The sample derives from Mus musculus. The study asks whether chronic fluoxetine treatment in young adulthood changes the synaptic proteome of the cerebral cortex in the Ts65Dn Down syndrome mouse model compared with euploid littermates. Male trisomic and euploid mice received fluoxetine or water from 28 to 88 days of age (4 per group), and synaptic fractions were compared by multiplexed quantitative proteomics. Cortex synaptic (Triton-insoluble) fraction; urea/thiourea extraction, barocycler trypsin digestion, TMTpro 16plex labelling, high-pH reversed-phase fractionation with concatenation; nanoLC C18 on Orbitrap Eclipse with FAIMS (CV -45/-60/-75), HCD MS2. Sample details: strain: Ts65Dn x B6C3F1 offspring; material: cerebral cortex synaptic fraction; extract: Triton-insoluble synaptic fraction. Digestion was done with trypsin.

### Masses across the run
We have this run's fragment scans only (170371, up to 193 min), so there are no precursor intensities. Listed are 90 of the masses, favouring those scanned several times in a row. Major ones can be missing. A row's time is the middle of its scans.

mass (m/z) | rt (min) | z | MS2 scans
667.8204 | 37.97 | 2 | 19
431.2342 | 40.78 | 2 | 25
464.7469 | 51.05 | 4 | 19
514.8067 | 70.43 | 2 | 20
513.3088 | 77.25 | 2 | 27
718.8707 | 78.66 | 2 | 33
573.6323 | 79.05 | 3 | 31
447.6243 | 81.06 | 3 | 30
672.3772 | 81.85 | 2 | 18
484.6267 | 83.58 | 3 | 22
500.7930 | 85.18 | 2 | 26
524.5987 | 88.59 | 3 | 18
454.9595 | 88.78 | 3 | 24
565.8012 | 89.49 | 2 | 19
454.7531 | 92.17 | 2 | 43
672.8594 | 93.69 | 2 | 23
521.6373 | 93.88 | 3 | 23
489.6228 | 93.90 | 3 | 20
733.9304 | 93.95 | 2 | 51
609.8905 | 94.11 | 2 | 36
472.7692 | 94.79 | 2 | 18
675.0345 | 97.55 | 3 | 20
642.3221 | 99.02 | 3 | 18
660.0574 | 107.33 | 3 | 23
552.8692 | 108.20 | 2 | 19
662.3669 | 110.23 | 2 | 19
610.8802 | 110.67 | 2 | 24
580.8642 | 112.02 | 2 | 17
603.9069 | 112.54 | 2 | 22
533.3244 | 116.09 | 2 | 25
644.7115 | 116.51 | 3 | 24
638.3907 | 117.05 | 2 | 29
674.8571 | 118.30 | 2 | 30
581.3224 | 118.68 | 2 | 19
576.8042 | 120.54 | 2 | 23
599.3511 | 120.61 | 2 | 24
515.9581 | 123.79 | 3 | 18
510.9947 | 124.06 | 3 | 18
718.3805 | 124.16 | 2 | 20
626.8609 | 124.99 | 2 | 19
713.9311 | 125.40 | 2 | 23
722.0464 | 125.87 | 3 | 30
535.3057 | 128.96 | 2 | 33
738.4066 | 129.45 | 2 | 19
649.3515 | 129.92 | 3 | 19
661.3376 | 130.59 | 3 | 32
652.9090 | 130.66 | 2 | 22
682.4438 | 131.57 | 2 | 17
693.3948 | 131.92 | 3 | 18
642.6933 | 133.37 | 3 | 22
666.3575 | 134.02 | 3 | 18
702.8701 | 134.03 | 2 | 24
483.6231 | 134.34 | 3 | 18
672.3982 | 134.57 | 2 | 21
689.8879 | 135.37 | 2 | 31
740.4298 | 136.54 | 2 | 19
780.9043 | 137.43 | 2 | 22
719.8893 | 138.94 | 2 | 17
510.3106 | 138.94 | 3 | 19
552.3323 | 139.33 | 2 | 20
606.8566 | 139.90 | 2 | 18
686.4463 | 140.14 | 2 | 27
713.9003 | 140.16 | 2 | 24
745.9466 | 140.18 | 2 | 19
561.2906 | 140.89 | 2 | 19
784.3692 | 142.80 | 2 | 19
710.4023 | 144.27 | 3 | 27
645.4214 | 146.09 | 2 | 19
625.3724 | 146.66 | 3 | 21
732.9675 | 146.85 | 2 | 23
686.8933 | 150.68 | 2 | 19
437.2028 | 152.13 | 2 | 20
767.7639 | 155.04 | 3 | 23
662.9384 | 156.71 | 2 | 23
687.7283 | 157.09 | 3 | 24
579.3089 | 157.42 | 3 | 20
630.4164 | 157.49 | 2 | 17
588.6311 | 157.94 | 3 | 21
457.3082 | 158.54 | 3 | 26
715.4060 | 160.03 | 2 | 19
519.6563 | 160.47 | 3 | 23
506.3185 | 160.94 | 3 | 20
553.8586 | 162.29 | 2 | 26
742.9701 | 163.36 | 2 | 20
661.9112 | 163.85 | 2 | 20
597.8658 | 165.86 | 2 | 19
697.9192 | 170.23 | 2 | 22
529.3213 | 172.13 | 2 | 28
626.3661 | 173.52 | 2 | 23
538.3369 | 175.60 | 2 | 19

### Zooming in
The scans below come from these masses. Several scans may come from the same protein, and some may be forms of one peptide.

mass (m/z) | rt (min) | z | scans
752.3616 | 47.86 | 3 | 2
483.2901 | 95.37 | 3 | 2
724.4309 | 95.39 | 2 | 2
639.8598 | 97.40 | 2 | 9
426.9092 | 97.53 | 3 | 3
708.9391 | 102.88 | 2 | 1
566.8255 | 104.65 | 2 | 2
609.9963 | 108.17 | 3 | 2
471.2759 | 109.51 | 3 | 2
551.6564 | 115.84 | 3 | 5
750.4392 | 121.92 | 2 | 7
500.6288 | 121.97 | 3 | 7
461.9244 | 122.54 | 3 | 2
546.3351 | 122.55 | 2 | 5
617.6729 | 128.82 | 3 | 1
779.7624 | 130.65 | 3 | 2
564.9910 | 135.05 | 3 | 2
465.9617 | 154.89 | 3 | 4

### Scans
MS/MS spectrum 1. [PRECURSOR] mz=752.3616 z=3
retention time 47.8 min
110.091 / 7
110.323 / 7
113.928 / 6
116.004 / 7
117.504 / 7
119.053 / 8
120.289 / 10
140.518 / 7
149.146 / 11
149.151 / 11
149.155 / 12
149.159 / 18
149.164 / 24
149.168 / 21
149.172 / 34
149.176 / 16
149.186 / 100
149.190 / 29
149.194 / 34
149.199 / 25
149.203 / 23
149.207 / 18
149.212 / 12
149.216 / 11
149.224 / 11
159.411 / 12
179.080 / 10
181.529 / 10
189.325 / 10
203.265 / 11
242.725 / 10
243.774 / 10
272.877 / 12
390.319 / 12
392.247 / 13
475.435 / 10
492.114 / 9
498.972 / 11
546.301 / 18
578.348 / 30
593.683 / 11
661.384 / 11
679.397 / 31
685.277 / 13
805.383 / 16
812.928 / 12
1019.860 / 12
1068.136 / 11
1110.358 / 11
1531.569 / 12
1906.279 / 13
Top candidate: (+304.21)-SVSTPSEAGSQDSGDGAVGSR, 90%
Annotation:
110.091 / 7 <none>
110.323 / 7 <none>
113.928 / 6 <none>
116.004 / 7 <none>
117.504 / 7 <none>
119.053 / 8 <none>
120.289 / 10 <none>
140.518 / 7 <none>
149.146 / 11 <none>
149.151 / 11 <none>
149.155 / 12 <none>
149.159 / 18 <none>
149.164 / 24 <none>
149.168 / 21 <none>
149.172 / 34 <none>
149.176 / 16 <none>
149.186 / 100 <none>
149.190 / 29 <none>
149.194 / 34 <none>
149.199 / 25 <none>
149.203 / 23 <none>
149.207 / 18 <none>
149.212 / 12 <none>
149.216 / 11 <none>
149.224 / 11 <none>
159.411 / 12 <none>
179.080 / 10 <none>
181.529 / 10 <none>
189.325 / 10 <none>
203.265 / 11 <none>
242.725 / 10 <none>
243.774 / 10 <none>
272.877 / 12 <none>
390.319 / 12 <none>
392.247 / 13 <b(1)>
475.435 / 10 <none>
492.114 / 9 <none>
498.972 / 11 <none>
546.301 / 18 <y(6)>
578.348 / 30 <b(3)>
593.683 / 11 <none>
661.384 / 11 <b(4)-H2O>
679.397 / 31 <b(4)>
685.277 / 13 <none>
805.383 / 16 <y(9)>
812.928 / 12 <none>
1019.860 / 12 <none>
1068.136 / 11 <none>
1110.358 / 11 <none>
1531.569 / 12 <none>
1906.279 / 13 <none>

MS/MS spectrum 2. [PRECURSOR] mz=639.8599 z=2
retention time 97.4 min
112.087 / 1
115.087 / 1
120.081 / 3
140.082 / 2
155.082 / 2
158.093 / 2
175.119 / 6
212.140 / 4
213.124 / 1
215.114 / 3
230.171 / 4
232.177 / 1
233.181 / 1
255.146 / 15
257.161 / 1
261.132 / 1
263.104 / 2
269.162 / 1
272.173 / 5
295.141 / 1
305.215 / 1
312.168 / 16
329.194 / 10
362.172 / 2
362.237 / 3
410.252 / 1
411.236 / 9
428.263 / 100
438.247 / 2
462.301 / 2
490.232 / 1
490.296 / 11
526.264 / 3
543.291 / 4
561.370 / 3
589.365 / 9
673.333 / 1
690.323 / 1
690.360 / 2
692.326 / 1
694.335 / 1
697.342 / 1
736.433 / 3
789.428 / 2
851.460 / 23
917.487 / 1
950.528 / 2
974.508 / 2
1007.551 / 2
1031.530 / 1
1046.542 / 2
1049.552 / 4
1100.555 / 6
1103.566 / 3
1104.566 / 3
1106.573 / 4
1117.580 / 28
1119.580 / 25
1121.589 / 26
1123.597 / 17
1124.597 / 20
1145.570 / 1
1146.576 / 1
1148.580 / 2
Top candidate: (+304.21)-GQVFDVGPR, 99%
Annotation:
112.087 / 1 <imm(R-NH3)>
115.087 / 1 <none>
120.081 / 3 <imm(F)>
140.082 / 2 <none>
155.082 / 2 <internal GP>
158.093 / 2 <y(1)-NH3>
175.119 / 6 <y(1)>
212.140 / 4 <none>
213.124 / 1 <none>
215.114 / 3 <none>
230.171 / 4 <none>
232.177 / 1 <none>
233.181 / 1 <none>
255.146 / 15 <y(2)-NH3>
257.161 / 1 <none>
261.132 / 1 <none>
263.104 / 2 <internal FD>
269.162 / 1 <none>
272.173 / 5 <y(2)>
295.141 / 1 <none>
305.215 / 1 <intact tag>
312.168 / 16 <y(3)-NH3>
329.194 / 10 <y(3)>
362.172 / 2 <internal VFD>
362.237 / 3 <b(1)>
410.252 / 1 <y(4)-H2O>
411.236 / 9 <y(4)-NH3>
428.263 / 100 <y(4)>
438.247 / 2 <none>
462.301 / 2 <a(2)>
490.232 / 1 <internal QVFD>
490.296 / 11 <b(2)>
526.264 / 3 <y(5)-NH3>
543.291 / 4 <y(5)>
561.370 / 3 <a(3)>
589.365 / 9 <b(3)>
673.333 / 1 <y(6)-NH3>
690.323 / 1 <none>
690.360 / 2 <y(6)>
692.326 / 1 <none>
694.335 / 1 <none>
697.342 / 1 <none>
736.433 / 3 <b(4)>
789.428 / 2 <y(7)>
851.460 / 23 <b(5)>
917.487 / 1 <y(8)>
950.528 / 2 <b(6)>
974.508 / 2 <none>
1007.551 / 2 <b(7)>
1031.530 / 1 <none>
1046.542 / 2 <none>
1049.552 / 4 <none>
1100.555 / 6 <none>
1103.566 / 3 <none>
1104.566 / 3 <none>
1106.573 / 4 <none>
1117.580 / 28 <none>
1119.580 / 25 <none>
1121.589 / 26 <none>
1123.597 / 17 <none>
1124.597 / 20 <none>
1145.570 / 1 <none>
1146.576 / 1 <none>
1148.580 / 2 <none>

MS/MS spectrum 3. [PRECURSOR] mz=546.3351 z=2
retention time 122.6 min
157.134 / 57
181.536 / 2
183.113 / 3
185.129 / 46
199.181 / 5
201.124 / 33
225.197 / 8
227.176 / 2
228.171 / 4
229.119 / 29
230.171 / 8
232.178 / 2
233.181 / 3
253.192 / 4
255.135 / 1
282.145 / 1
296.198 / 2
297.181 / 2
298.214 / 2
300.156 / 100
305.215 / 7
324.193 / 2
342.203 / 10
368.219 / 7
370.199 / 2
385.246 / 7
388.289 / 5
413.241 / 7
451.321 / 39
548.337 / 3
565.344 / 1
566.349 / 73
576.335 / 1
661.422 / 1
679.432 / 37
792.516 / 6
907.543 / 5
Top candidate: ALDLLDK(+304.21), 95%
Annotation:
157.134 / 57 <a(2)>
181.536 / 2 <none>
183.113 / 3 <none>
185.129 / 46 <b(2)>
199.181 / 5 <internal LL-CO>
201.124 / 33 <internal LD-CO>
225.197 / 8 <none>
227.176 / 2 <internal LL>
228.171 / 4 <none>
229.119 / 29 <internal LD>
230.171 / 8 <none>
232.178 / 2 <none>
233.181 / 3 <none>
253.192 / 4 <none>
255.135 / 1 <none>
282.145 / 1 <b(3)-H2O>
296.198 / 2 <none>
297.181 / 2 <none>
298.214 / 2 <none>
300.156 / 100 <b(3)>
305.215 / 7 <intact tag>
324.193 / 2 <none>
342.203 / 10 <internal LDL>
368.219 / 7 <none>
370.199 / 2 <none>
385.246 / 7 <a(4)>
388.289 / 5 <none>
413.241 / 7 <b(4)>
451.321 / 39 <y(1)>
548.337 / 3 <y(2)-H2O>
565.344 / 1 <none>
566.349 / 73 <y(2)>
576.335 / 1 <none>
661.422 / 1 <y(3)-H2O>
679.432 / 37 <y(3)>
792.516 / 6 <y(4)>
907.543 / 5 <y(5)>

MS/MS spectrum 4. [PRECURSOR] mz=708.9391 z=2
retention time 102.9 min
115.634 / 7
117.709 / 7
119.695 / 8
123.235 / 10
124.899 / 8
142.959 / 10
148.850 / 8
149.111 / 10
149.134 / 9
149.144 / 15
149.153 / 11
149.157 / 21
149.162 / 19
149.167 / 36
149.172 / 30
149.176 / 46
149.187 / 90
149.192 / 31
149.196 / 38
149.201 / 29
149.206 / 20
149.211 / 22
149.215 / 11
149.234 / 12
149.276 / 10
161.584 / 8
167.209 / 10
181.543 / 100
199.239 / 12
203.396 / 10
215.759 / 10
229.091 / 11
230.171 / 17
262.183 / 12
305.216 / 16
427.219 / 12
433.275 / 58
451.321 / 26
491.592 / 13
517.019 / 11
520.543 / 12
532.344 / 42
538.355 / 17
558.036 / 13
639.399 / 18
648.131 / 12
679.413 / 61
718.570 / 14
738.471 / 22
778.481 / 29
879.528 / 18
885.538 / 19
Top candidate: (+304.21)-QVFVTSK(+304.21), 99%
Annotation:
115.634 / 7 <none>
117.709 / 7 <none>
119.695 / 8 <none>
123.235 / 10 <none>
124.899 / 8 <none>
142.959 / 10 <none>
148.850 / 8 <none>
149.111 / 10 <none>
149.134 / 9 <none>
149.144 / 15 <none>
149.153 / 11 <none>
149.157 / 21 <none>
149.162 / 19 <none>
149.167 / 36 <none>
149.172 / 30 <none>
149.176 / 46 <none>
149.187 / 90 <none>
149.192 / 31 <none>
149.196 / 38 <none>
149.201 / 29 <none>
149.206 / 20 <none>
149.211 / 22 <none>
149.215 / 11 <none>
149.234 / 12 <none>
149.276 / 10 <none>
161.584 / 8 <none>
167.209 / 10 <none>
181.543 / 100 <none>
199.239 / 12 <none>
203.396 / 10 <none>
215.759 / 10 <none>
229.091 / 11 <none>
230.171 / 17 <none>
262.183 / 12 <none>
305.216 / 16 <intact tag>
427.219 / 12 <none>
433.275 / 58 <b(1)>
451.321 / 26 <y(1)>
491.592 / 13 <none>
517.019 / 11 <none>
520.543 / 12 <none>
532.344 / 42 <b(2)>
538.355 / 17 <y(2)>
558.036 / 13 <none>
639.399 / 18 <y(3)>
648.131 / 12 <none>
679.413 / 61 <b(3)>
718.570 / 14 <none>
738.471 / 22 <y(4)>
778.481 / 29 <b(4)>
879.528 / 18 <b(5)>
885.538 / 19 <y(5)>

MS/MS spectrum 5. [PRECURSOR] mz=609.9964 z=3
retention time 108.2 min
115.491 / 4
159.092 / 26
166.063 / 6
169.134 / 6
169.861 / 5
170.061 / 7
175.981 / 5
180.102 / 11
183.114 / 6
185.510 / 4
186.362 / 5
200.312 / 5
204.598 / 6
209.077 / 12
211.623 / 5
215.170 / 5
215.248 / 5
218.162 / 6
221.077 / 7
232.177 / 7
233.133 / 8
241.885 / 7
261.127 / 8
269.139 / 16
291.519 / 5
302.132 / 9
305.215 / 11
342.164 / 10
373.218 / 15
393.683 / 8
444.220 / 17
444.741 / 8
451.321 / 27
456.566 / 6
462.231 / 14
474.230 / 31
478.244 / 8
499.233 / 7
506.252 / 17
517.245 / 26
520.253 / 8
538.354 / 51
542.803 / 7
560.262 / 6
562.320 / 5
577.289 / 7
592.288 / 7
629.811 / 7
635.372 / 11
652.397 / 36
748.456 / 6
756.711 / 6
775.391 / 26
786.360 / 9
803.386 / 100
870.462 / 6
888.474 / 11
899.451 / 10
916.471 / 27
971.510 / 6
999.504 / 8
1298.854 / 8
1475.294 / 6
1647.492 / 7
Top candidate: WYRAPEIM(+15.99)LNSK(+304.21), 99%
Annotation:
115.491 / 4 <none>
159.092 / 26 <imm(W)>
166.063 / 6 <none>
169.134 / 6 <none>
169.861 / 5 <none>
170.061 / 7 <none>
175.981 / 5 <none>
180.102 / 11 <none>
183.114 / 6 <none>
185.510 / 4 <none>
186.362 / 5 <none>
200.312 / 5 <none>
204.598 / 6 <none>
209.077 / 12 <none>
211.623 / 5 <none>
215.170 / 5 <none>
215.248 / 5 <none>
218.162 / 6 <none>
221.077 / 7 <none>
232.177 / 7 <none>
233.133 / 8 <internal IM(+15.99)-CO>
241.885 / 7 <none>
261.127 / 8 <internal IM(+15.99)>
269.139 / 16 <none>
291.519 / 5 <none>
302.132 / 9 <none>
305.215 / 11 <intact tag>
342.164 / 10 <none>
373.218 / 15 <none>
393.683 / 8 <b(6)-NH3²⁺>
444.220 / 17 <none>
444.741 / 8 <none>
451.321 / 27 <y(1)>
456.566 / 6 <none>
462.231 / 14 <none>
474.230 / 31 <none>
478.244 / 8 <none>
499.233 / 7 <none>
506.252 / 17 <b(3)>
517.245 / 26 <none>
520.253 / 8 <none>
538.354 / 51 <y(2)>
542.803 / 7 <none>
560.262 / 6 <b(4)-NH3>
562.320 / 5 <none>
577.289 / 7 <b(4)>
592.288 / 7 <none>
629.811 / 7 <none>
635.372 / 11 <y(3)-NH3>
652.397 / 36 <y(3)>
748.456 / 6 <y(4)-NH3>
756.711 / 6 <none>
775.391 / 26 <a(6)>
786.360 / 9 <b(6)-NH3>
803.386 / 100 <b(6)>
870.462 / 6 <none>
888.474 / 11 <a(7)>
899.451 / 10 <b(7)-NH3>
916.471 / 27 <b(7)>
971.510 / 6 <none>
999.504 / 8 <b(8)-CH4SO>
1298.854 / 8 <none>
1475.294 / 6 <none>
1647.492 / 7 <none>

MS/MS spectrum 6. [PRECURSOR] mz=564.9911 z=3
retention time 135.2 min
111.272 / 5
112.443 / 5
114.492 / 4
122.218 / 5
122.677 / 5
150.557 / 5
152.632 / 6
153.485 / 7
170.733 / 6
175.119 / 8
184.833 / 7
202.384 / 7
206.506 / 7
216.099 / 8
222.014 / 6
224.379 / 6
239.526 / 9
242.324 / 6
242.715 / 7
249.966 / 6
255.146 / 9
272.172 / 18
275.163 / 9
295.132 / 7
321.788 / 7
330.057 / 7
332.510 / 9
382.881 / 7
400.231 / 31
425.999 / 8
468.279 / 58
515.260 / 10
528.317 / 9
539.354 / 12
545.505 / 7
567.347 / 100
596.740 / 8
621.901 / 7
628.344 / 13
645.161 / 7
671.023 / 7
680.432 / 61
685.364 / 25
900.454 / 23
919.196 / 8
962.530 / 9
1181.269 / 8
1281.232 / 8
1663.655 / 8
Top candidate: (+304.21)-YVIISQGLDQPR, 99%
Annotation:
111.272 / 5 <none>
112.443 / 5 <none>
114.492 / 4 <none>
122.218 / 5 <none>
122.677 / 5 <none>
150.557 / 5 <none>
152.632 / 6 <none>
153.485 / 7 <none>
170.733 / 6 <none>
175.119 / 8 <y(1)>
184.833 / 7 <none>
202.384 / 7 <none>
206.506 / 7 <none>
216.099 / 8 <internal SQ>
222.014 / 6 <none>
224.379 / 6 <none>
239.526 / 9 <none>
242.324 / 6 <none>
242.715 / 7 <none>
249.966 / 6 <none>
255.146 / 9 <y(2)-NH3>
272.172 / 18 <y(2)>
275.163 / 9 <none>
295.132 / 7 <none>
321.788 / 7 <none>
330.057 / 7 <none>
332.510 / 9 <none>
382.881 / 7 <none>
400.231 / 31 <y(3)>
425.999 / 8 <none>
468.279 / 58 <b(1)>
515.260 / 10 <y(4)>
528.317 / 9 <none>
539.354 / 12 <a(2)>
545.505 / 7 <none>
567.347 / 100 <b(2)>
596.740 / 8 <none>
621.901 / 7 <none>
628.344 / 13 <y(5)>
645.161 / 7 <none>
671.023 / 7 <none>
680.432 / 61 <b(3)>
685.364 / 25 <y(6)>
900.454 / 23 <y(8)>
919.196 / 8 <none>
962.530 / 9 <none>
1181.269 / 8 <none>
1281.232 / 8 <none>
1663.655 / 8 <none>

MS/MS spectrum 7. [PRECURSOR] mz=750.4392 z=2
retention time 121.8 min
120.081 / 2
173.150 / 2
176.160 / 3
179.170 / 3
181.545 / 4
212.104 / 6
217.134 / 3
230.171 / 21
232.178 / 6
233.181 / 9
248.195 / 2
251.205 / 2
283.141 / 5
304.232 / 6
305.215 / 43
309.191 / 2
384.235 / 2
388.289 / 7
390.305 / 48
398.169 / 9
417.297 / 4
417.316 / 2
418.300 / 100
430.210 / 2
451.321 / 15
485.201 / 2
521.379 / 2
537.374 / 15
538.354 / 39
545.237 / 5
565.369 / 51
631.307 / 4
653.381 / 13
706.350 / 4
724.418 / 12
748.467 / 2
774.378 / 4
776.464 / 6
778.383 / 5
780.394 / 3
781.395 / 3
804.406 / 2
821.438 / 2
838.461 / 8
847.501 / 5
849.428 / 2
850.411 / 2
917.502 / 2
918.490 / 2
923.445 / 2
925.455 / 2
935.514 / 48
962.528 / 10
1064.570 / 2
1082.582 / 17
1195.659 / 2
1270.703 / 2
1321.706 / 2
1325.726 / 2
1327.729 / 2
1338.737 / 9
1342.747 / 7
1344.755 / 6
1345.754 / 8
Top candidate: (+304.21)-LFPNADSK(+304.21), 99%
Annotation:
120.081 / 2 <imm(F)>
173.150 / 2 <none>
176.160 / 3 <none>
179.170 / 3 <none>
181.545 / 4 <none>
212.104 / 6 <internal PN>
217.134 / 3 <none>
230.171 / 21 <none>
232.178 / 6 <none>
233.181 / 9 <none>
248.195 / 2 <none>
251.205 / 2 <none>
283.141 / 5 <internal PNA>
304.232 / 6 <none>
305.215 / 43 <intact tag>
309.191 / 2 <none>
384.235 / 2 <none>
388.289 / 7 <none>
390.305 / 48 <a(1)>
398.169 / 9 <internal PNAD>
417.297 / 4 <none>
417.316 / 2 <none>
418.300 / 100 <b(1)>
430.210 / 2 <internal FPNA>
451.321 / 15 <y(1)>
485.201 / 2 <internal PNADS>
521.379 / 2 <none>
537.374 / 15 <a(2)>
538.354 / 39 <y(2)>
545.237 / 5 <none>
565.369 / 51 <b(2)>
631.307 / 4 <none>
653.381 / 13 <y(3)>
706.350 / 4 <none>
724.418 / 12 <y(4)>
748.467 / 2 <a(4)>
774.378 / 4 <none>
776.464 / 6 <b(4)>
778.383 / 5 <none>
780.394 / 3 <none>
781.395 / 3 <none>
804.406 / 2 <none>
821.438 / 2 <y(5)-NH3>
838.461 / 8 <y(5)>
847.501 / 5 <b(5)>
849.428 / 2 <none>
850.411 / 2 <none>
917.502 / 2 <y(6)-H2O>
918.490 / 2 <y(6)-NH3>
923.445 / 2 <none>
925.455 / 2 <none>
935.514 / 48 <y(6)>
962.528 / 10 <b(6)>
1064.570 / 2 <y(7)-H2O>
1082.582 / 17 <y(7)>
1195.659 / 2 <none>
1270.703 / 2 <none>
1321.706 / 2 <none>
1325.726 / 2 <none>
1327.729 / 2 <none>
1338.737 / 9 <none>
1342.747 / 7 <none>
1344.755 / 6 <none>
1345.754 / 8 <none>

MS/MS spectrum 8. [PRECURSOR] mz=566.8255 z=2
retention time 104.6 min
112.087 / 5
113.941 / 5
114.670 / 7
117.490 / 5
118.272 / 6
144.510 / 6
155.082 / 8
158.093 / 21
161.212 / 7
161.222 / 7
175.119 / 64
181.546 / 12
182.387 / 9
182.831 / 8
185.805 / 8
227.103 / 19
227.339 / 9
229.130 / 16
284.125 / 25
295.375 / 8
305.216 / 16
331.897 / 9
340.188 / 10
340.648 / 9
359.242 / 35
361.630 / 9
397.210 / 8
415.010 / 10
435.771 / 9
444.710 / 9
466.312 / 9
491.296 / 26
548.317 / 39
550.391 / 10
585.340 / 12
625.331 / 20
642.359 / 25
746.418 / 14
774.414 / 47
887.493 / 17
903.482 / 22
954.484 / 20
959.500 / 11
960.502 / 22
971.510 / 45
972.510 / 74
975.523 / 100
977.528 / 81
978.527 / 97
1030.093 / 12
Top candidate: (+304.21)-WGPELAR, 95%
Annotation:
112.087 / 5 <imm(R-NH3)>
113.941 / 5 <none>
114.670 / 7 <none>
117.490 / 5 <none>
118.272 / 6 <none>
144.510 / 6 <none>
155.082 / 8 <none>
158.093 / 21 <y(1)-NH3>
161.212 / 7 <none>
161.222 / 7 <none>
175.119 / 64 <y(1)>
181.546 / 12 <none>
182.387 / 9 <none>
182.831 / 8 <none>
185.805 / 8 <none>
227.103 / 19 <none>
227.339 / 9 <none>
229.130 / 16 <y(2)-NH3>
284.125 / 25 <internal GPE>
295.375 / 8 <none>
305.216 / 16 <intact tag>
331.897 / 9 <none>
340.188 / 10 <internal PEL>
340.648 / 9 <none>
359.242 / 35 <y(3)>
361.630 / 9 <none>
397.210 / 8 <internal GPEL>
415.010 / 10 <none>
435.771 / 9 <none>
444.710 / 9 <none>
466.312 / 9 <none>
491.296 / 26 <b(1)>
548.317 / 39 <b(2)>
550.391 / 10 <none>
585.340 / 12 <y(5)>
625.331 / 20 <y(6)-NH3>
642.359 / 25 <y(6)>
746.418 / 14 <a(4)>
774.414 / 47 <b(4)>
887.493 / 17 <b(5)>
903.482 / 22 <none>
954.484 / 20 <none>
959.500 / 11 <none>
960.502 / 22 <none>
971.510 / 45 <none>
972.510 / 74 <none>
975.523 / 100 <none>
977.528 / 81 <none>
978.527 / 97 <none>
1030.093 / 12 <none>

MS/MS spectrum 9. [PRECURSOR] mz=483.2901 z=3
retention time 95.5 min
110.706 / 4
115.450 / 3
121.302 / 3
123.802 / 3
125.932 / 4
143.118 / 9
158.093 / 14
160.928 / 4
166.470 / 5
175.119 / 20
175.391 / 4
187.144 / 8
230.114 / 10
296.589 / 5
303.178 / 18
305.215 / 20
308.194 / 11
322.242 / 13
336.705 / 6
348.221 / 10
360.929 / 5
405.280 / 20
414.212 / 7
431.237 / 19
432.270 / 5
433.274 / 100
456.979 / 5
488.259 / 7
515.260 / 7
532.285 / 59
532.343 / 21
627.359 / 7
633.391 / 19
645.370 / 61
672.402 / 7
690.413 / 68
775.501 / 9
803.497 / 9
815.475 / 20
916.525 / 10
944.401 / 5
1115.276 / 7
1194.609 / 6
Top candidate: (+304.21)-QVTGIITQGAR, 99%
Annotation:
110.706 / 4 <none>
115.450 / 3 <none>
121.302 / 3 <none>
123.802 / 3 <none>
125.932 / 4 <none>
143.118 / 9 <none>
158.093 / 14 <y(1)-NH3>
160.928 / 4 <none>
166.470 / 5 <none>
175.119 / 20 <y(1)>
175.391 / 4 <none>
187.144 / 8 <none>
230.114 / 10 <internal TQ>
296.589 / 5 <none>
303.178 / 18 <y(3)>
305.215 / 20 <intact tag>
308.194 / 11 <none>
322.242 / 13 <none>
336.705 / 6 <none>
348.221 / 10 <none>
360.929 / 5 <none>
405.280 / 20 <a(1)>
414.212 / 7 <y(4)-NH3>
431.237 / 19 <y(4)>
432.270 / 5 <none>
433.274 / 100 <b(1)>
456.979 / 5 <none>
488.259 / 7 <none>
515.260 / 7 <y(5)-NH3>
532.285 / 59 <y(5)>
532.343 / 21 <b(2)>
627.359 / 7 <y(6)-H2O>
633.391 / 19 <b(3)>
645.370 / 61 <y(6)>
672.402 / 7 <b(4)-H2O>
690.413 / 68 <b(4)>
775.501 / 9 <a(5)>
803.497 / 9 <b(5)>
815.475 / 20 <y(8)>
916.525 / 10 <y(9)>
944.401 / 5 <none>
1115.276 / 7 <none>
1194.609 / 6 <none>

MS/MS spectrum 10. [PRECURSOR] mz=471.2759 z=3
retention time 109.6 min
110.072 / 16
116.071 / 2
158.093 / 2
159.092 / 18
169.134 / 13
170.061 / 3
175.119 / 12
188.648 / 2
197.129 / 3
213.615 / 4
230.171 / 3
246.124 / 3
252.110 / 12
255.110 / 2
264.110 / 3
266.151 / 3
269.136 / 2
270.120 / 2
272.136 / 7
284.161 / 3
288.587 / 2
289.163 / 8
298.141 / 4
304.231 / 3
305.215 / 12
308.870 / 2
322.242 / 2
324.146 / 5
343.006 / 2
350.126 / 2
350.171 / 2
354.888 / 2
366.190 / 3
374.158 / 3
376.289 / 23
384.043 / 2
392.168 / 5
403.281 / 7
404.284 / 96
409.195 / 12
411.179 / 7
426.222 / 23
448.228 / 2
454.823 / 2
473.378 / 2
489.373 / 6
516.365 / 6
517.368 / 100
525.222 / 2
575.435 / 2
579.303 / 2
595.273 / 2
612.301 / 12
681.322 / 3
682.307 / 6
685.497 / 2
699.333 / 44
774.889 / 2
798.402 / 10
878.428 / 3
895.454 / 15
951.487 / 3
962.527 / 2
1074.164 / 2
Top candidate: (+304.21)-VLPVSWHNR, 99%
Annotation:
110.072 / 16 <imm(H)>
116.071 / 2 <none>
158.093 / 2 <y(1)-NH3>
159.092 / 18 <imm(W)>
169.134 / 13 <internal PV-CO>
170.061 / 3 <none>
175.119 / 12 <y(1)>
188.648 / 2 <none>
197.129 / 3 <internal PV>
213.615 / 4 <y(3)²⁺>
230.171 / 3 <none>
246.124 / 3 <none>
252.110 / 12 <internal HN>
255.110 / 2 <none>
264.110 / 3 <none>
266.151 / 3 <internal PVS-H2O>
269.136 / 2 <none>
270.120 / 2 <none>
272.136 / 7 <y(2)-NH3>
284.161 / 3 <internal PVS>
288.587 / 2 <none>
289.163 / 8 <y(2)>
298.141 / 4 <y(4)-NH3²⁺>
304.231 / 3 <none>
305.215 / 12 <intact tag>
308.870 / 2 <none>
322.242 / 2 <none>
324.146 / 5 <internal WH>
343.006 / 2 <none>
350.126 / 2 <none>
350.171 / 2 <y(5)²⁺>
354.888 / 2 <none>
366.190 / 3 <none>
374.158 / 3 <none>
376.289 / 23 <a(1)>
384.043 / 2 <none>
392.168 / 5 <none>
403.281 / 7 <none>
404.284 / 96 <b(1)>
409.195 / 12 <y(3)-NH3>
411.179 / 7 <internal SWH>
426.222 / 23 <y(3)>
448.228 / 2 <y(7)²⁺>
454.823 / 2 <none>
473.378 / 2 <none>
489.373 / 6 <a(2)>
516.365 / 6 <none>
517.368 / 100 <b(2)>
525.222 / 2 <internal SWHN>
575.435 / 2 <none>
579.303 / 2 <none>
595.273 / 2 <y(4)-NH3>
612.301 / 12 <y(4)>
681.322 / 3 <y(5)-H2O>
682.307 / 6 <y(5)-NH3>
685.497 / 2 <none>
699.333 / 44 <y(5)>
774.889 / 2 <none>
798.402 / 10 <y(6)>
878.428 / 3 <y(7)-NH3>
895.454 / 15 <y(7)>
951.487 / 3 <none>
962.527 / 2 <none>
1074.164 / 2 <none>

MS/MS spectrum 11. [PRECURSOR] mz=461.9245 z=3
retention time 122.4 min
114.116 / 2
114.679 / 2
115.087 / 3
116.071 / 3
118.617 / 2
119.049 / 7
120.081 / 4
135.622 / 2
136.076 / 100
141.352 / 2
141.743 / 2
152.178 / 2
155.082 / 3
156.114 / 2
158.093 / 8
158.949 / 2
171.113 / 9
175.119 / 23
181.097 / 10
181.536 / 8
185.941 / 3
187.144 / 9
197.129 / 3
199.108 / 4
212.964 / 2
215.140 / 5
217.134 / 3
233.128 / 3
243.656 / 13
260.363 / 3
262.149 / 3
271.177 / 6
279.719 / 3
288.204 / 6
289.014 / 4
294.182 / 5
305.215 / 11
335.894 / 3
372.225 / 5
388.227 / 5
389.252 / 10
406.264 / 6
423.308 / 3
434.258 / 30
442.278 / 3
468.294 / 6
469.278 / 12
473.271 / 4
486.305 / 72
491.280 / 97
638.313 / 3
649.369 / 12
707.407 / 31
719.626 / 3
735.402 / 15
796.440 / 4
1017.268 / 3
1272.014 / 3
Top candidate: (+304.21)-EGPFYPTLR, 99%
Annotation:
114.116 / 2 <none>
114.679 / 2 <none>
115.087 / 3 <none>
116.071 / 3 <none>
118.617 / 2 <none>
119.049 / 7 <none>
120.081 / 4 <imm(F)>
135.622 / 2 <none>
136.076 / 100 <imm(Y)>
141.352 / 2 <none>
141.743 / 2 <none>
152.178 / 2 <none>
155.082 / 3 <internal GP>
156.114 / 2 <none>
158.093 / 8 <y(1)-NH3>
158.949 / 2 <none>
171.113 / 9 <internal PT-CO>
175.119 / 23 <y(1)>
181.097 / 10 <internal PT-H2O>
181.536 / 8 <none>
185.941 / 3 <none>
187.144 / 9 <internal TL-CO>
197.129 / 3 <internal TL-H2O>
199.108 / 4 <internal PT>
212.964 / 2 <none>
215.140 / 5 <internal TL>
217.134 / 3 <none>
233.128 / 3 <none>
243.656 / 13 <y(4)²⁺>
260.363 / 3 <none>
262.149 / 3 <none>
271.177 / 6 <y(2)-NH3>
279.719 / 3 <none>
288.204 / 6 <y(2)>
289.014 / 4 <none>
294.182 / 5 <none>
305.215 / 11 <intact tag>
335.894 / 3 <none>
372.225 / 5 <y(3)-NH3>
388.227 / 5 <none>
389.252 / 10 <y(3)>
406.264 / 6 <a(1)>
423.308 / 3 <none>
434.258 / 30 <b(1)>
442.278 / 3 <none>
468.294 / 6 <y(4)-H2O>
469.278 / 12 <y(4)-NH3>
473.271 / 4 <b(2)-H2O>
486.305 / 72 <y(4)>
491.280 / 97 <b(2)>
638.313 / 3 <none>
649.369 / 12 <y(5)>
707.407 / 31 <a(4)>
719.626 / 3 <none>
735.402 / 15 <b(4)>
796.440 / 4 <y(6)>
1017.268 / 3 <none>
1272.014 / 3 <none>

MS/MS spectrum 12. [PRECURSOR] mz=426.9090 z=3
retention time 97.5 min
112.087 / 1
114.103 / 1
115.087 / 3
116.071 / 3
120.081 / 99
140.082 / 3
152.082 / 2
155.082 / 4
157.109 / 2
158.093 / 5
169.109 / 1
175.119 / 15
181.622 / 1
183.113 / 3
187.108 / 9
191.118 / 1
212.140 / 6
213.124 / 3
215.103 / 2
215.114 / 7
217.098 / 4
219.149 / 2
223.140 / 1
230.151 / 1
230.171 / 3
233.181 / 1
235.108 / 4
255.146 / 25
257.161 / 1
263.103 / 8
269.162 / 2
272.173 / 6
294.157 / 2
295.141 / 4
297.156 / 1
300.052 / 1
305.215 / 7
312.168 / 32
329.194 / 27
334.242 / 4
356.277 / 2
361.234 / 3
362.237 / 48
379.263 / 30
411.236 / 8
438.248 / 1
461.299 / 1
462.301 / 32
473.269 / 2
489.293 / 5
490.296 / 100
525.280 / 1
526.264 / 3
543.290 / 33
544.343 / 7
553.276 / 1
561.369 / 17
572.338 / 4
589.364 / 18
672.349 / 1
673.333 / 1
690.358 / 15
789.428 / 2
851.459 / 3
The same neutral mass as scan 2, in a different charge state and at about the same time. Recurring here: that scan's b(3), b(5), y(1), y(2), y(3), y(5), y(6) and y(7).
Top candidate: (+304.21)-GQVFDVGPR, 99%
Annotation:
112.087 / 1 <imm(R-NH3)>
114.103 / 1 <none>
115.087 / 3 <none>
116.071 / 3 <none>
120.081 / 99 <imm(F)>
140.082 / 3 <none>
152.082 / 2 <none>
155.082 / 4 <internal GP>
157.109 / 2 <y(1)-H2O>
158.093 / 5 <y(1)-NH3>
169.109 / 1 <none>
175.119 / 15 <y(1)>
181.622 / 1 <none>
183.113 / 3 <none>
187.108 / 9 <internal DV-CO>
191.118 / 1 <none>
212.140 / 6 <none>
213.124 / 3 <none>
215.103 / 2 <internal DV>
215.114 / 7 <none>
217.098 / 4 <none>
219.149 / 2 <none>
223.140 / 1 <none>
230.151 / 1 <none>
230.171 / 3 <none>
233.181 / 1 <none>
235.108 / 4 <internal FD-CO>
255.146 / 25 <y(2)-NH3>
257.161 / 1 <none>
263.103 / 8 <internal FD>
269.162 / 2 <none>
272.173 / 6 <y(2)>
294.157 / 2 <none>
295.141 / 4 <none>
297.156 / 1 <none>
300.052 / 1 <none>
305.215 / 7 <intact tag>
312.168 / 32 <y(3)-NH3>
329.194 / 27 <y(3)>
334.242 / 4 <a(1)>
356.277 / 2 <none>
361.234 / 3 <none>
362.237 / 48 <b(1)>
379.263 / 30 <none>
411.236 / 8 <y(4)-NH3>
438.248 / 1 <none>
461.299 / 1 <none>
462.301 / 32 <a(2)>
473.269 / 2 <b(2)-NH3>
489.293 / 5 <none>
490.296 / 100 <b(2)>
525.280 / 1 <y(5)-H2O>
526.264 / 3 <y(5)-NH3>
543.290 / 33 <y(5)>
544.343 / 7 <none>
553.276 / 1 <none>
561.369 / 17 <a(3)>
572.338 / 4 <b(3)-NH3>
589.364 / 18 <b(3)>
672.349 / 1 <y(6)-H2O>
673.333 / 1 <y(6)-NH3>
690.358 / 15 <y(6)>
789.428 / 2 <y(7)>
851.459 / 3 <b(5)>

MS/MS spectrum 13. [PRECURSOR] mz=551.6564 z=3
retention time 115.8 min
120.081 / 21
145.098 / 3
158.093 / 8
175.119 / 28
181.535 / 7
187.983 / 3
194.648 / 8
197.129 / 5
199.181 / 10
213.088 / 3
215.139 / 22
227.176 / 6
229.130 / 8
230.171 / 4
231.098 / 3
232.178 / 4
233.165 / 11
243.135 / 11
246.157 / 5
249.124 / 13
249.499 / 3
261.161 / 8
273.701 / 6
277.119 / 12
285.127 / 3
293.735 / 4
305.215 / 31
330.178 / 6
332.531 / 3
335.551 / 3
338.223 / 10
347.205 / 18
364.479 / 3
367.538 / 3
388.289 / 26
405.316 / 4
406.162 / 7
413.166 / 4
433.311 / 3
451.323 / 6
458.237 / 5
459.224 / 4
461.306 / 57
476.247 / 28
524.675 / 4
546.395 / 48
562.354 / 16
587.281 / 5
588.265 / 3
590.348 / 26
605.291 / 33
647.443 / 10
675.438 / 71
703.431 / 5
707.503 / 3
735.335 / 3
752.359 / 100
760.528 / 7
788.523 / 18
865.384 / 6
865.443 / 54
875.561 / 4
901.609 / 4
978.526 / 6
Top candidate: LK(+304.21)ELIFEETAR, 99%
Annotation:
120.081 / 21 <imm(F)>
145.098 / 3 <none>
158.093 / 8 <y(1)-NH3>
175.119 / 28 <y(1)>
181.535 / 7 <none>
187.983 / 3 <none>
194.648 / 8 <none>
197.129 / 5 <none>
199.181 / 10 <internal LI-CO>
213.088 / 3 <internal ET-H2O>
215.139 / 22 <internal EL-CO>
227.176 / 6 <internal LI>
229.130 / 8 <y(2)-NH3>
230.171 / 4 <none>
231.098 / 3 <internal ET>
232.178 / 4 <none>
233.165 / 11 <internal IF-CO>
243.135 / 11 <internal EL>
246.157 / 5 <y(2)>
249.124 / 13 <internal FE-CO>
249.499 / 3 <none>
261.161 / 8 <internal IF>
273.701 / 6 <b(2)²⁺>
277.119 / 12 <internal FE>
285.127 / 3 <none>
293.735 / 4 <none>
305.215 / 31 <intact tag>
330.178 / 6 <y(3)-NH3>
332.531 / 3 <none>
335.551 / 3 <none>
338.223 / 10 <b(3)²⁺>
347.205 / 18 <y(3)>
364.479 / 3 <none>
367.538 / 3 <none>
388.289 / 26 <none>
405.316 / 4 <none>
406.162 / 7 <internal FEE>
413.166 / 4 <none>
433.311 / 3 <none>
451.323 / 6 <none>
458.237 / 5 <y(4)-H2O>
459.224 / 4 <y(4)-NH3>
461.306 / 57 <none>
476.247 / 28 <y(4)>
524.675 / 4 <none>
546.395 / 48 <b(2)>
562.354 / 16 <internal K(+304.21)E>
587.281 / 5 <y(5)-H2O>
588.265 / 3 <y(5)-NH3>
590.348 / 26 <none>
605.291 / 33 <y(5)>
647.443 / 10 <a(3)>
675.438 / 71 <b(3)>
703.431 / 5 <none>
707.503 / 3 <none>
735.335 / 3 <y(6)-NH3>
752.359 / 100 <y(6)>
760.528 / 7 <a(4)>
788.523 / 18 <b(4)>
865.384 / 6 <none>
865.443 / 54 <y(7)>
875.561 / 4 <none>
901.609 / 4 <b(5)>
978.526 / 6 <y(8)>

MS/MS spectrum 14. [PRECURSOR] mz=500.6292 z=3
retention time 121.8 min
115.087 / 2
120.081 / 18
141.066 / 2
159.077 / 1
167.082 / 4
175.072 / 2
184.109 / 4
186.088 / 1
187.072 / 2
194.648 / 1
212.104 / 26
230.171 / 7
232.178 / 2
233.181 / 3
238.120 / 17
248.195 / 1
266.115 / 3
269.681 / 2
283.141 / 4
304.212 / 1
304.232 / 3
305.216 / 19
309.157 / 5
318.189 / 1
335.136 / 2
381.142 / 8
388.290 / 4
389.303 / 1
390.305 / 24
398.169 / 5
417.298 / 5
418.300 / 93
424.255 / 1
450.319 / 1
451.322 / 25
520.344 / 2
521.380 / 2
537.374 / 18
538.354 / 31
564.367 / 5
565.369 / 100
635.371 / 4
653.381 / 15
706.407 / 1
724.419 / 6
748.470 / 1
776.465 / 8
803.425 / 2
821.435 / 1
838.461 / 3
Same neutral mass as scan 7, at another charge and at about the same time. Shared peaks include that scan's b(1), b(2), b(4), y(1), y(2), y(3), y(4) and y(5).
Top candidate: (+304.21)-LFPNADSK(+304.21), 99%
Annotation:
115.087 / 2 <none>
120.081 / 18 <imm(F)>
141.066 / 2 <none>
159.077 / 1 <internal AD-CO>
167.082 / 4 <none>
175.072 / 2 <none>
184.109 / 4 <internal PN-CO>
186.088 / 1 <internal NA>
187.072 / 2 <internal AD>
194.648 / 1 <none>
212.104 / 26 <internal PN>
230.171 / 7 <none>
232.178 / 2 <none>
233.181 / 3 <none>
238.120 / 17 <none>
248.195 / 1 <none>
266.115 / 3 <none>
269.681 / 2 <y(2)²⁺>
283.141 / 4 <internal PNA>
304.212 / 1 <none>
304.232 / 3 <none>
305.216 / 19 <intact tag>
309.157 / 5 <none>
318.189 / 1 <y(3)-H2O²⁺>
335.136 / 2 <none>
381.142 / 8 <none>
388.290 / 4 <none>
389.303 / 1 <none>
390.305 / 24 <a(1)>
398.169 / 5 <internal PNAD>
417.298 / 5 <none>
418.300 / 93 <b(1)>
424.255 / 1 <none>
450.319 / 1 <none>
451.322 / 25 <y(1)>
520.344 / 2 <y(2)-H2O>
521.380 / 2 <none>
537.374 / 18 <a(2)>
538.354 / 31 <y(2)>
564.367 / 5 <none>
565.369 / 100 <b(2)>
635.371 / 4 <y(3)-H2O>
653.381 / 15 <y(3)>
706.407 / 1 <y(4)-H2O>
724.419 / 6 <y(4)>
748.470 / 1 <a(4)>
776.465 / 8 <b(4)>
803.425 / 2 <none>
821.435 / 1 <y(5)-NH3>
838.461 / 3 <y(5)>

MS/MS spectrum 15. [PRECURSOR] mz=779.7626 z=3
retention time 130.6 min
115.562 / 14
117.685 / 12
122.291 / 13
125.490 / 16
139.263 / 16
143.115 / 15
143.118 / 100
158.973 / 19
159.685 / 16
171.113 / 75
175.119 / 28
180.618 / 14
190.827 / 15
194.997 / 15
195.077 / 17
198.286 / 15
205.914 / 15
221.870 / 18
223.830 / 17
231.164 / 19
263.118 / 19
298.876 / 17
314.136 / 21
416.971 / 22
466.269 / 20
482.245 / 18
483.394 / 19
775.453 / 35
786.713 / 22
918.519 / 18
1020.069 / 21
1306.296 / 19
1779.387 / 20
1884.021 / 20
Top candidate: none found

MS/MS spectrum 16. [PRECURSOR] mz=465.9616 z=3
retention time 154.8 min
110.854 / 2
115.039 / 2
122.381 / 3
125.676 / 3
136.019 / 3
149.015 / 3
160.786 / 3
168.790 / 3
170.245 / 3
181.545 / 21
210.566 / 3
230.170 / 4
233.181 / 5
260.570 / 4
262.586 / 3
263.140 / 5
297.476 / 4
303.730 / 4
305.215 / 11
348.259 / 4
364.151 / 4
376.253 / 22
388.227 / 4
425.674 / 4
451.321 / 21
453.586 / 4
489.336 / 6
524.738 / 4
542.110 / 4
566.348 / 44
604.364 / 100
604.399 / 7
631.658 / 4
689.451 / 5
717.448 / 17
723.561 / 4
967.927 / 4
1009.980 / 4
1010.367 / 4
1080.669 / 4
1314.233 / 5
Compared with scan 3, this peptide measures about 304.21 Da heavier. The peaks in common include that scan's y(1) and y(2). Shifted by that mass: that scan's b(2) to 489.336, b(3) to 604.364, b(4) to 717.448.
Top candidate: (+304.21)-ALDLLDK(+304.21), 95%
Annotation:
110.854 / 2 <none>
115.039 / 2 <none>
122.381 / 3 <none>
125.676 / 3 <none>
136.019 / 3 <none>
149.015 / 3 <none>
160.786 / 3 <none>
168.790 / 3 <none>
170.245 / 3 <none>
181.545 / 21 <none>
210.566 / 3 <none>
230.170 / 4 <none>
233.181 / 5 <none>
260.570 / 4 <none>
262.586 / 3 <none>
263.140 / 5 <none>
297.476 / 4 <none>
303.730 / 4 <none>
305.215 / 11 <intact tag>
348.259 / 4 <a(1)>
364.151 / 4 <none>
376.253 / 22 <b(1)>
388.227 / 4 <none>
425.674 / 4 <none>
451.321 / 21 <y(1)>
453.586 / 4 <none>
489.336 / 6 <b(2)>
524.738 / 4 <none>
542.110 / 4 <none>
566.348 / 44 <y(2)>
604.364 / 100 <b(3)>
604.399 / 7 <none>
631.658 / 4 <none>
689.451 / 5 <a(4)>
717.448 / 17 <b(4)>
723.561 / 4 <none>
967.927 / 4 <none>
1009.980 / 4 <none>
1010.367 / 4 <none>
1080.669 / 4 <none>
1314.233 / 5 <none>

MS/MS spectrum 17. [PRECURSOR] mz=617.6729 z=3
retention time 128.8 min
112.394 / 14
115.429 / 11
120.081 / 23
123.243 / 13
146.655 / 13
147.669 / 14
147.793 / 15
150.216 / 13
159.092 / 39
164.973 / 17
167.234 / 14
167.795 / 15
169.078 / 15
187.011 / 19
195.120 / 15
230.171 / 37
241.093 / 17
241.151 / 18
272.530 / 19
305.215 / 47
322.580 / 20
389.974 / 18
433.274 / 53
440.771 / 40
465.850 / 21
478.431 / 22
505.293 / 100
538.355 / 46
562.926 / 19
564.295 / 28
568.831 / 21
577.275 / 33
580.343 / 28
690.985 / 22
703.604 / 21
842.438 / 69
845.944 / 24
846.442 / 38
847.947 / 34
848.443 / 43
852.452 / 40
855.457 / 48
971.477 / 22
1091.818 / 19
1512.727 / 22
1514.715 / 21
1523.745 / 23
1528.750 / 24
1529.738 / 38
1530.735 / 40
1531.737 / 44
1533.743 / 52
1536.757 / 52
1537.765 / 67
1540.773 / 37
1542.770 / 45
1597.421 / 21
Top candidate: (+304.21)-QFFDERWSK(+304.21), 99%
Annotation:
112.394 / 14 <none>
115.429 / 11 <none>
120.081 / 23 <imm(F)>
123.243 / 13 <none>
146.655 / 13 <none>
147.669 / 14 <none>
147.793 / 15 <none>
150.216 / 13 <none>
159.092 / 39 <imm(W)>
164.973 / 17 <none>
167.234 / 14 <none>
167.795 / 15 <none>
169.078 / 15 <none>
187.011 / 19 <none>
195.120 / 15 <none>
230.171 / 37 <none>
241.093 / 17 <none>
241.151 / 18 <none>
272.530 / 19 <none>
305.215 / 47 <intact tag>
322.580 / 20 <none>
389.974 / 18 <none>
433.274 / 53 <b(1)>
440.771 / 40 <y(4)²⁺>
465.850 / 21 <none>
478.431 / 22 <none>
505.293 / 100 <y(5)²⁺>
538.355 / 46 <y(2)>
562.926 / 19 <none>
564.295 / 28 <b(6)²⁺>
568.831 / 21 <none>
577.275 / 33 <none>
580.343 / 28 <b(2)>
690.985 / 22 <none>
703.604 / 21 <none>
842.438 / 69 <b(4)>
845.944 / 24 <none>
846.442 / 38 <none>
847.947 / 34 <none>
848.443 / 43 <none>
852.452 / 40 <none>
855.457 / 48 <none>
971.477 / 22 <b(5)>
1091.818 / 19 <none>
1512.727 / 22 <none>
1514.715 / 21 <none>
1523.745 / 23 <none>
1528.750 / 24 <none>
1529.738 / 38 <none>
1530.735 / 40 <none>
1531.737 / 44 <none>
1533.743 / 52 <none>
1536.757 / 52 <none>
1537.765 / 67 <none>
1540.773 / 37 <none>
1542.770 / 45 <none>
1597.421 / 21 <none>

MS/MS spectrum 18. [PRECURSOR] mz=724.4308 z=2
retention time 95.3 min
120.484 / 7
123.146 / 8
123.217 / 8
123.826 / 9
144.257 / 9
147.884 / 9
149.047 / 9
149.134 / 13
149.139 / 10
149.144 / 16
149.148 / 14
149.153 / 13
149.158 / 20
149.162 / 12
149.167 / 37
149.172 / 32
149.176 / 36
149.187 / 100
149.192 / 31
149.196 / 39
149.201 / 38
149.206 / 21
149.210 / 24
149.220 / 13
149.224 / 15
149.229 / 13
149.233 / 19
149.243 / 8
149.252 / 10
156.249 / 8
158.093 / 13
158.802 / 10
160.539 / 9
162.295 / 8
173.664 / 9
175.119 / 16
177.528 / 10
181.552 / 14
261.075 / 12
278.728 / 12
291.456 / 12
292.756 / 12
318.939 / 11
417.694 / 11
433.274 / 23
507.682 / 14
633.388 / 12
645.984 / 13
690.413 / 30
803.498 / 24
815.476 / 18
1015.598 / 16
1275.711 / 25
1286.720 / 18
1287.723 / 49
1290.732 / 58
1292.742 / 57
The same neutral mass as scan 9, at another charge and at about the same time. Shared peaks include that scan's b(1), b(3), b(4), b(5), y(1) and y(8).
Top candidate: (+304.21)-QVTGIITQGAR, 90%
Annotation:
120.484 / 7 <none>
123.146 / 8 <none>
123.217 / 8 <none>
123.826 / 9 <none>
144.257 / 9 <none>
147.884 / 9 <none>
149.047 / 9 <none>
149.134 / 13 <none>
149.139 / 10 <none>
149.144 / 16 <none>
149.148 / 14 <none>
149.153 / 13 <none>
149.158 / 20 <none>
149.162 / 12 <none>
149.167 / 37 <none>
149.172 / 32 <none>
149.176 / 36 <none>
149.187 / 100 <none>
149.192 / 31 <none>
149.196 / 39 <none>
149.201 / 38 <none>
149.206 / 21 <none>
149.210 / 24 <none>
149.220 / 13 <none>
149.224 / 15 <none>
149.229 / 13 <none>
149.233 / 19 <none>
149.243 / 8 <none>
149.252 / 10 <none>
156.249 / 8 <none>
158.093 / 13 <y(1)-NH3>
158.802 / 10 <none>
160.539 / 9 <none>
162.295 / 8 <none>
173.664 / 9 <none>
175.119 / 16 <y(1)>
177.528 / 10 <none>
181.552 / 14 <none>
261.075 / 12 <none>
278.728 / 12 <none>
291.456 / 12 <none>
292.756 / 12 <none>
318.939 / 11 <none>
417.694 / 11 <none>
433.274 / 23 <b(1)>
507.682 / 14 <none>
633.388 / 12 <b(3)>
645.984 / 13 <none>
690.413 / 30 <b(4)>
803.498 / 24 <b(5)>
815.476 / 18 <y(8)>
1015.598 / 16 <y(10)>
1275.711 / 25 <none>
1286.720 / 18 <none>
1287.723 / 49 <none>
1290.732 / 58 <none>
1292.742 / 57 <none>

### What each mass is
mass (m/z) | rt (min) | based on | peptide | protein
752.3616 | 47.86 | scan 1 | (+304.21)-SVSTPSEAGSQDSGDGAVGSR | Dync1i2
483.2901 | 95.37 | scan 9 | (+304.21)-QVTGIITQGAR | Mfge8
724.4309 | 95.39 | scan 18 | (+304.21)-QVTGIITQGAR | Mfge8
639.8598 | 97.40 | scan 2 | (+304.21)-GQVFDVGPR | Mapk1
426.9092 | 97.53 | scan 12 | (+304.21)-GQVFDVGPR | Mapk1
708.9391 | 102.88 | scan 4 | (+304.21)-QVFVTSK(+304.21) | Lrp1b (or a close relative)
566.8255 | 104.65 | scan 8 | (+304.21)-WGPELAR | Mfge8
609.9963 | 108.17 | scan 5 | WYRAPEIM(+15.99)LNSK(+304.21) | Mapk1 (or a close relative)
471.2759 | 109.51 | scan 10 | (+304.21)-VLPVSWHNR | Mfge8
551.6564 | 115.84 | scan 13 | LK(+304.21)ELIFEETAR | Mapk1
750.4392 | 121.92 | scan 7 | (+304.21)-LFPNADSK(+304.21) | Mapk1
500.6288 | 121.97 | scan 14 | (+304.21)-LFPNADSK(+304.21) | Mapk1
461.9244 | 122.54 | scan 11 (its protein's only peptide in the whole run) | (+304.21)-EGPFYPTLR | Mcts1 (rests on one peptide)
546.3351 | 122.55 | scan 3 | ALDLLDK(+304.21) | Mapk1 (or a close relative)
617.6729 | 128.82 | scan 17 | (+304.21)-QFFDERWSK(+304.21) | Dync1i2
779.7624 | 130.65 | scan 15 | unknown | -
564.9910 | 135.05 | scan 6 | (+304.21)-YVIISQGLDQPR | Lrp1b
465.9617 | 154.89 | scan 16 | (+304.21)-ALDLLDK(+304.21) | Mapk1 (or a close relative)

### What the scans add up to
- Scans 1 and 17: 2 peptides of Cytoplasmic dynein 1 intermediate chain 2 (Dync1i2, O88487). These scans cover residues 86-106 and 244-252 of its 612 residues.
- Scans 2, 3, 5, 7, 12, 13, 14 and 16: 5 peptides of Mitogen-activated protein kinase 1 (Mapk1, P63085). These scans cover residues 14-22, 190-201, 276-290 and 341-351 of its 358 residues. 2 of the peptides could also come from a close relative.
- Scans 4 and 6: 2 peptides of Low-density lipoprotein receptor-related protein 1B (Lrp1b, Q9JI18). These scans cover residues 687-693 and 1988-1999 of its 4599 residues. 1 of the peptides could also come from a close relative.
- Scans 8, 9, 10 and 18: 3 peptides of Lactadherin (Mfge8, P21956). These scans cover residues 179-185, 376-386 and 445-453 of its 463 residues.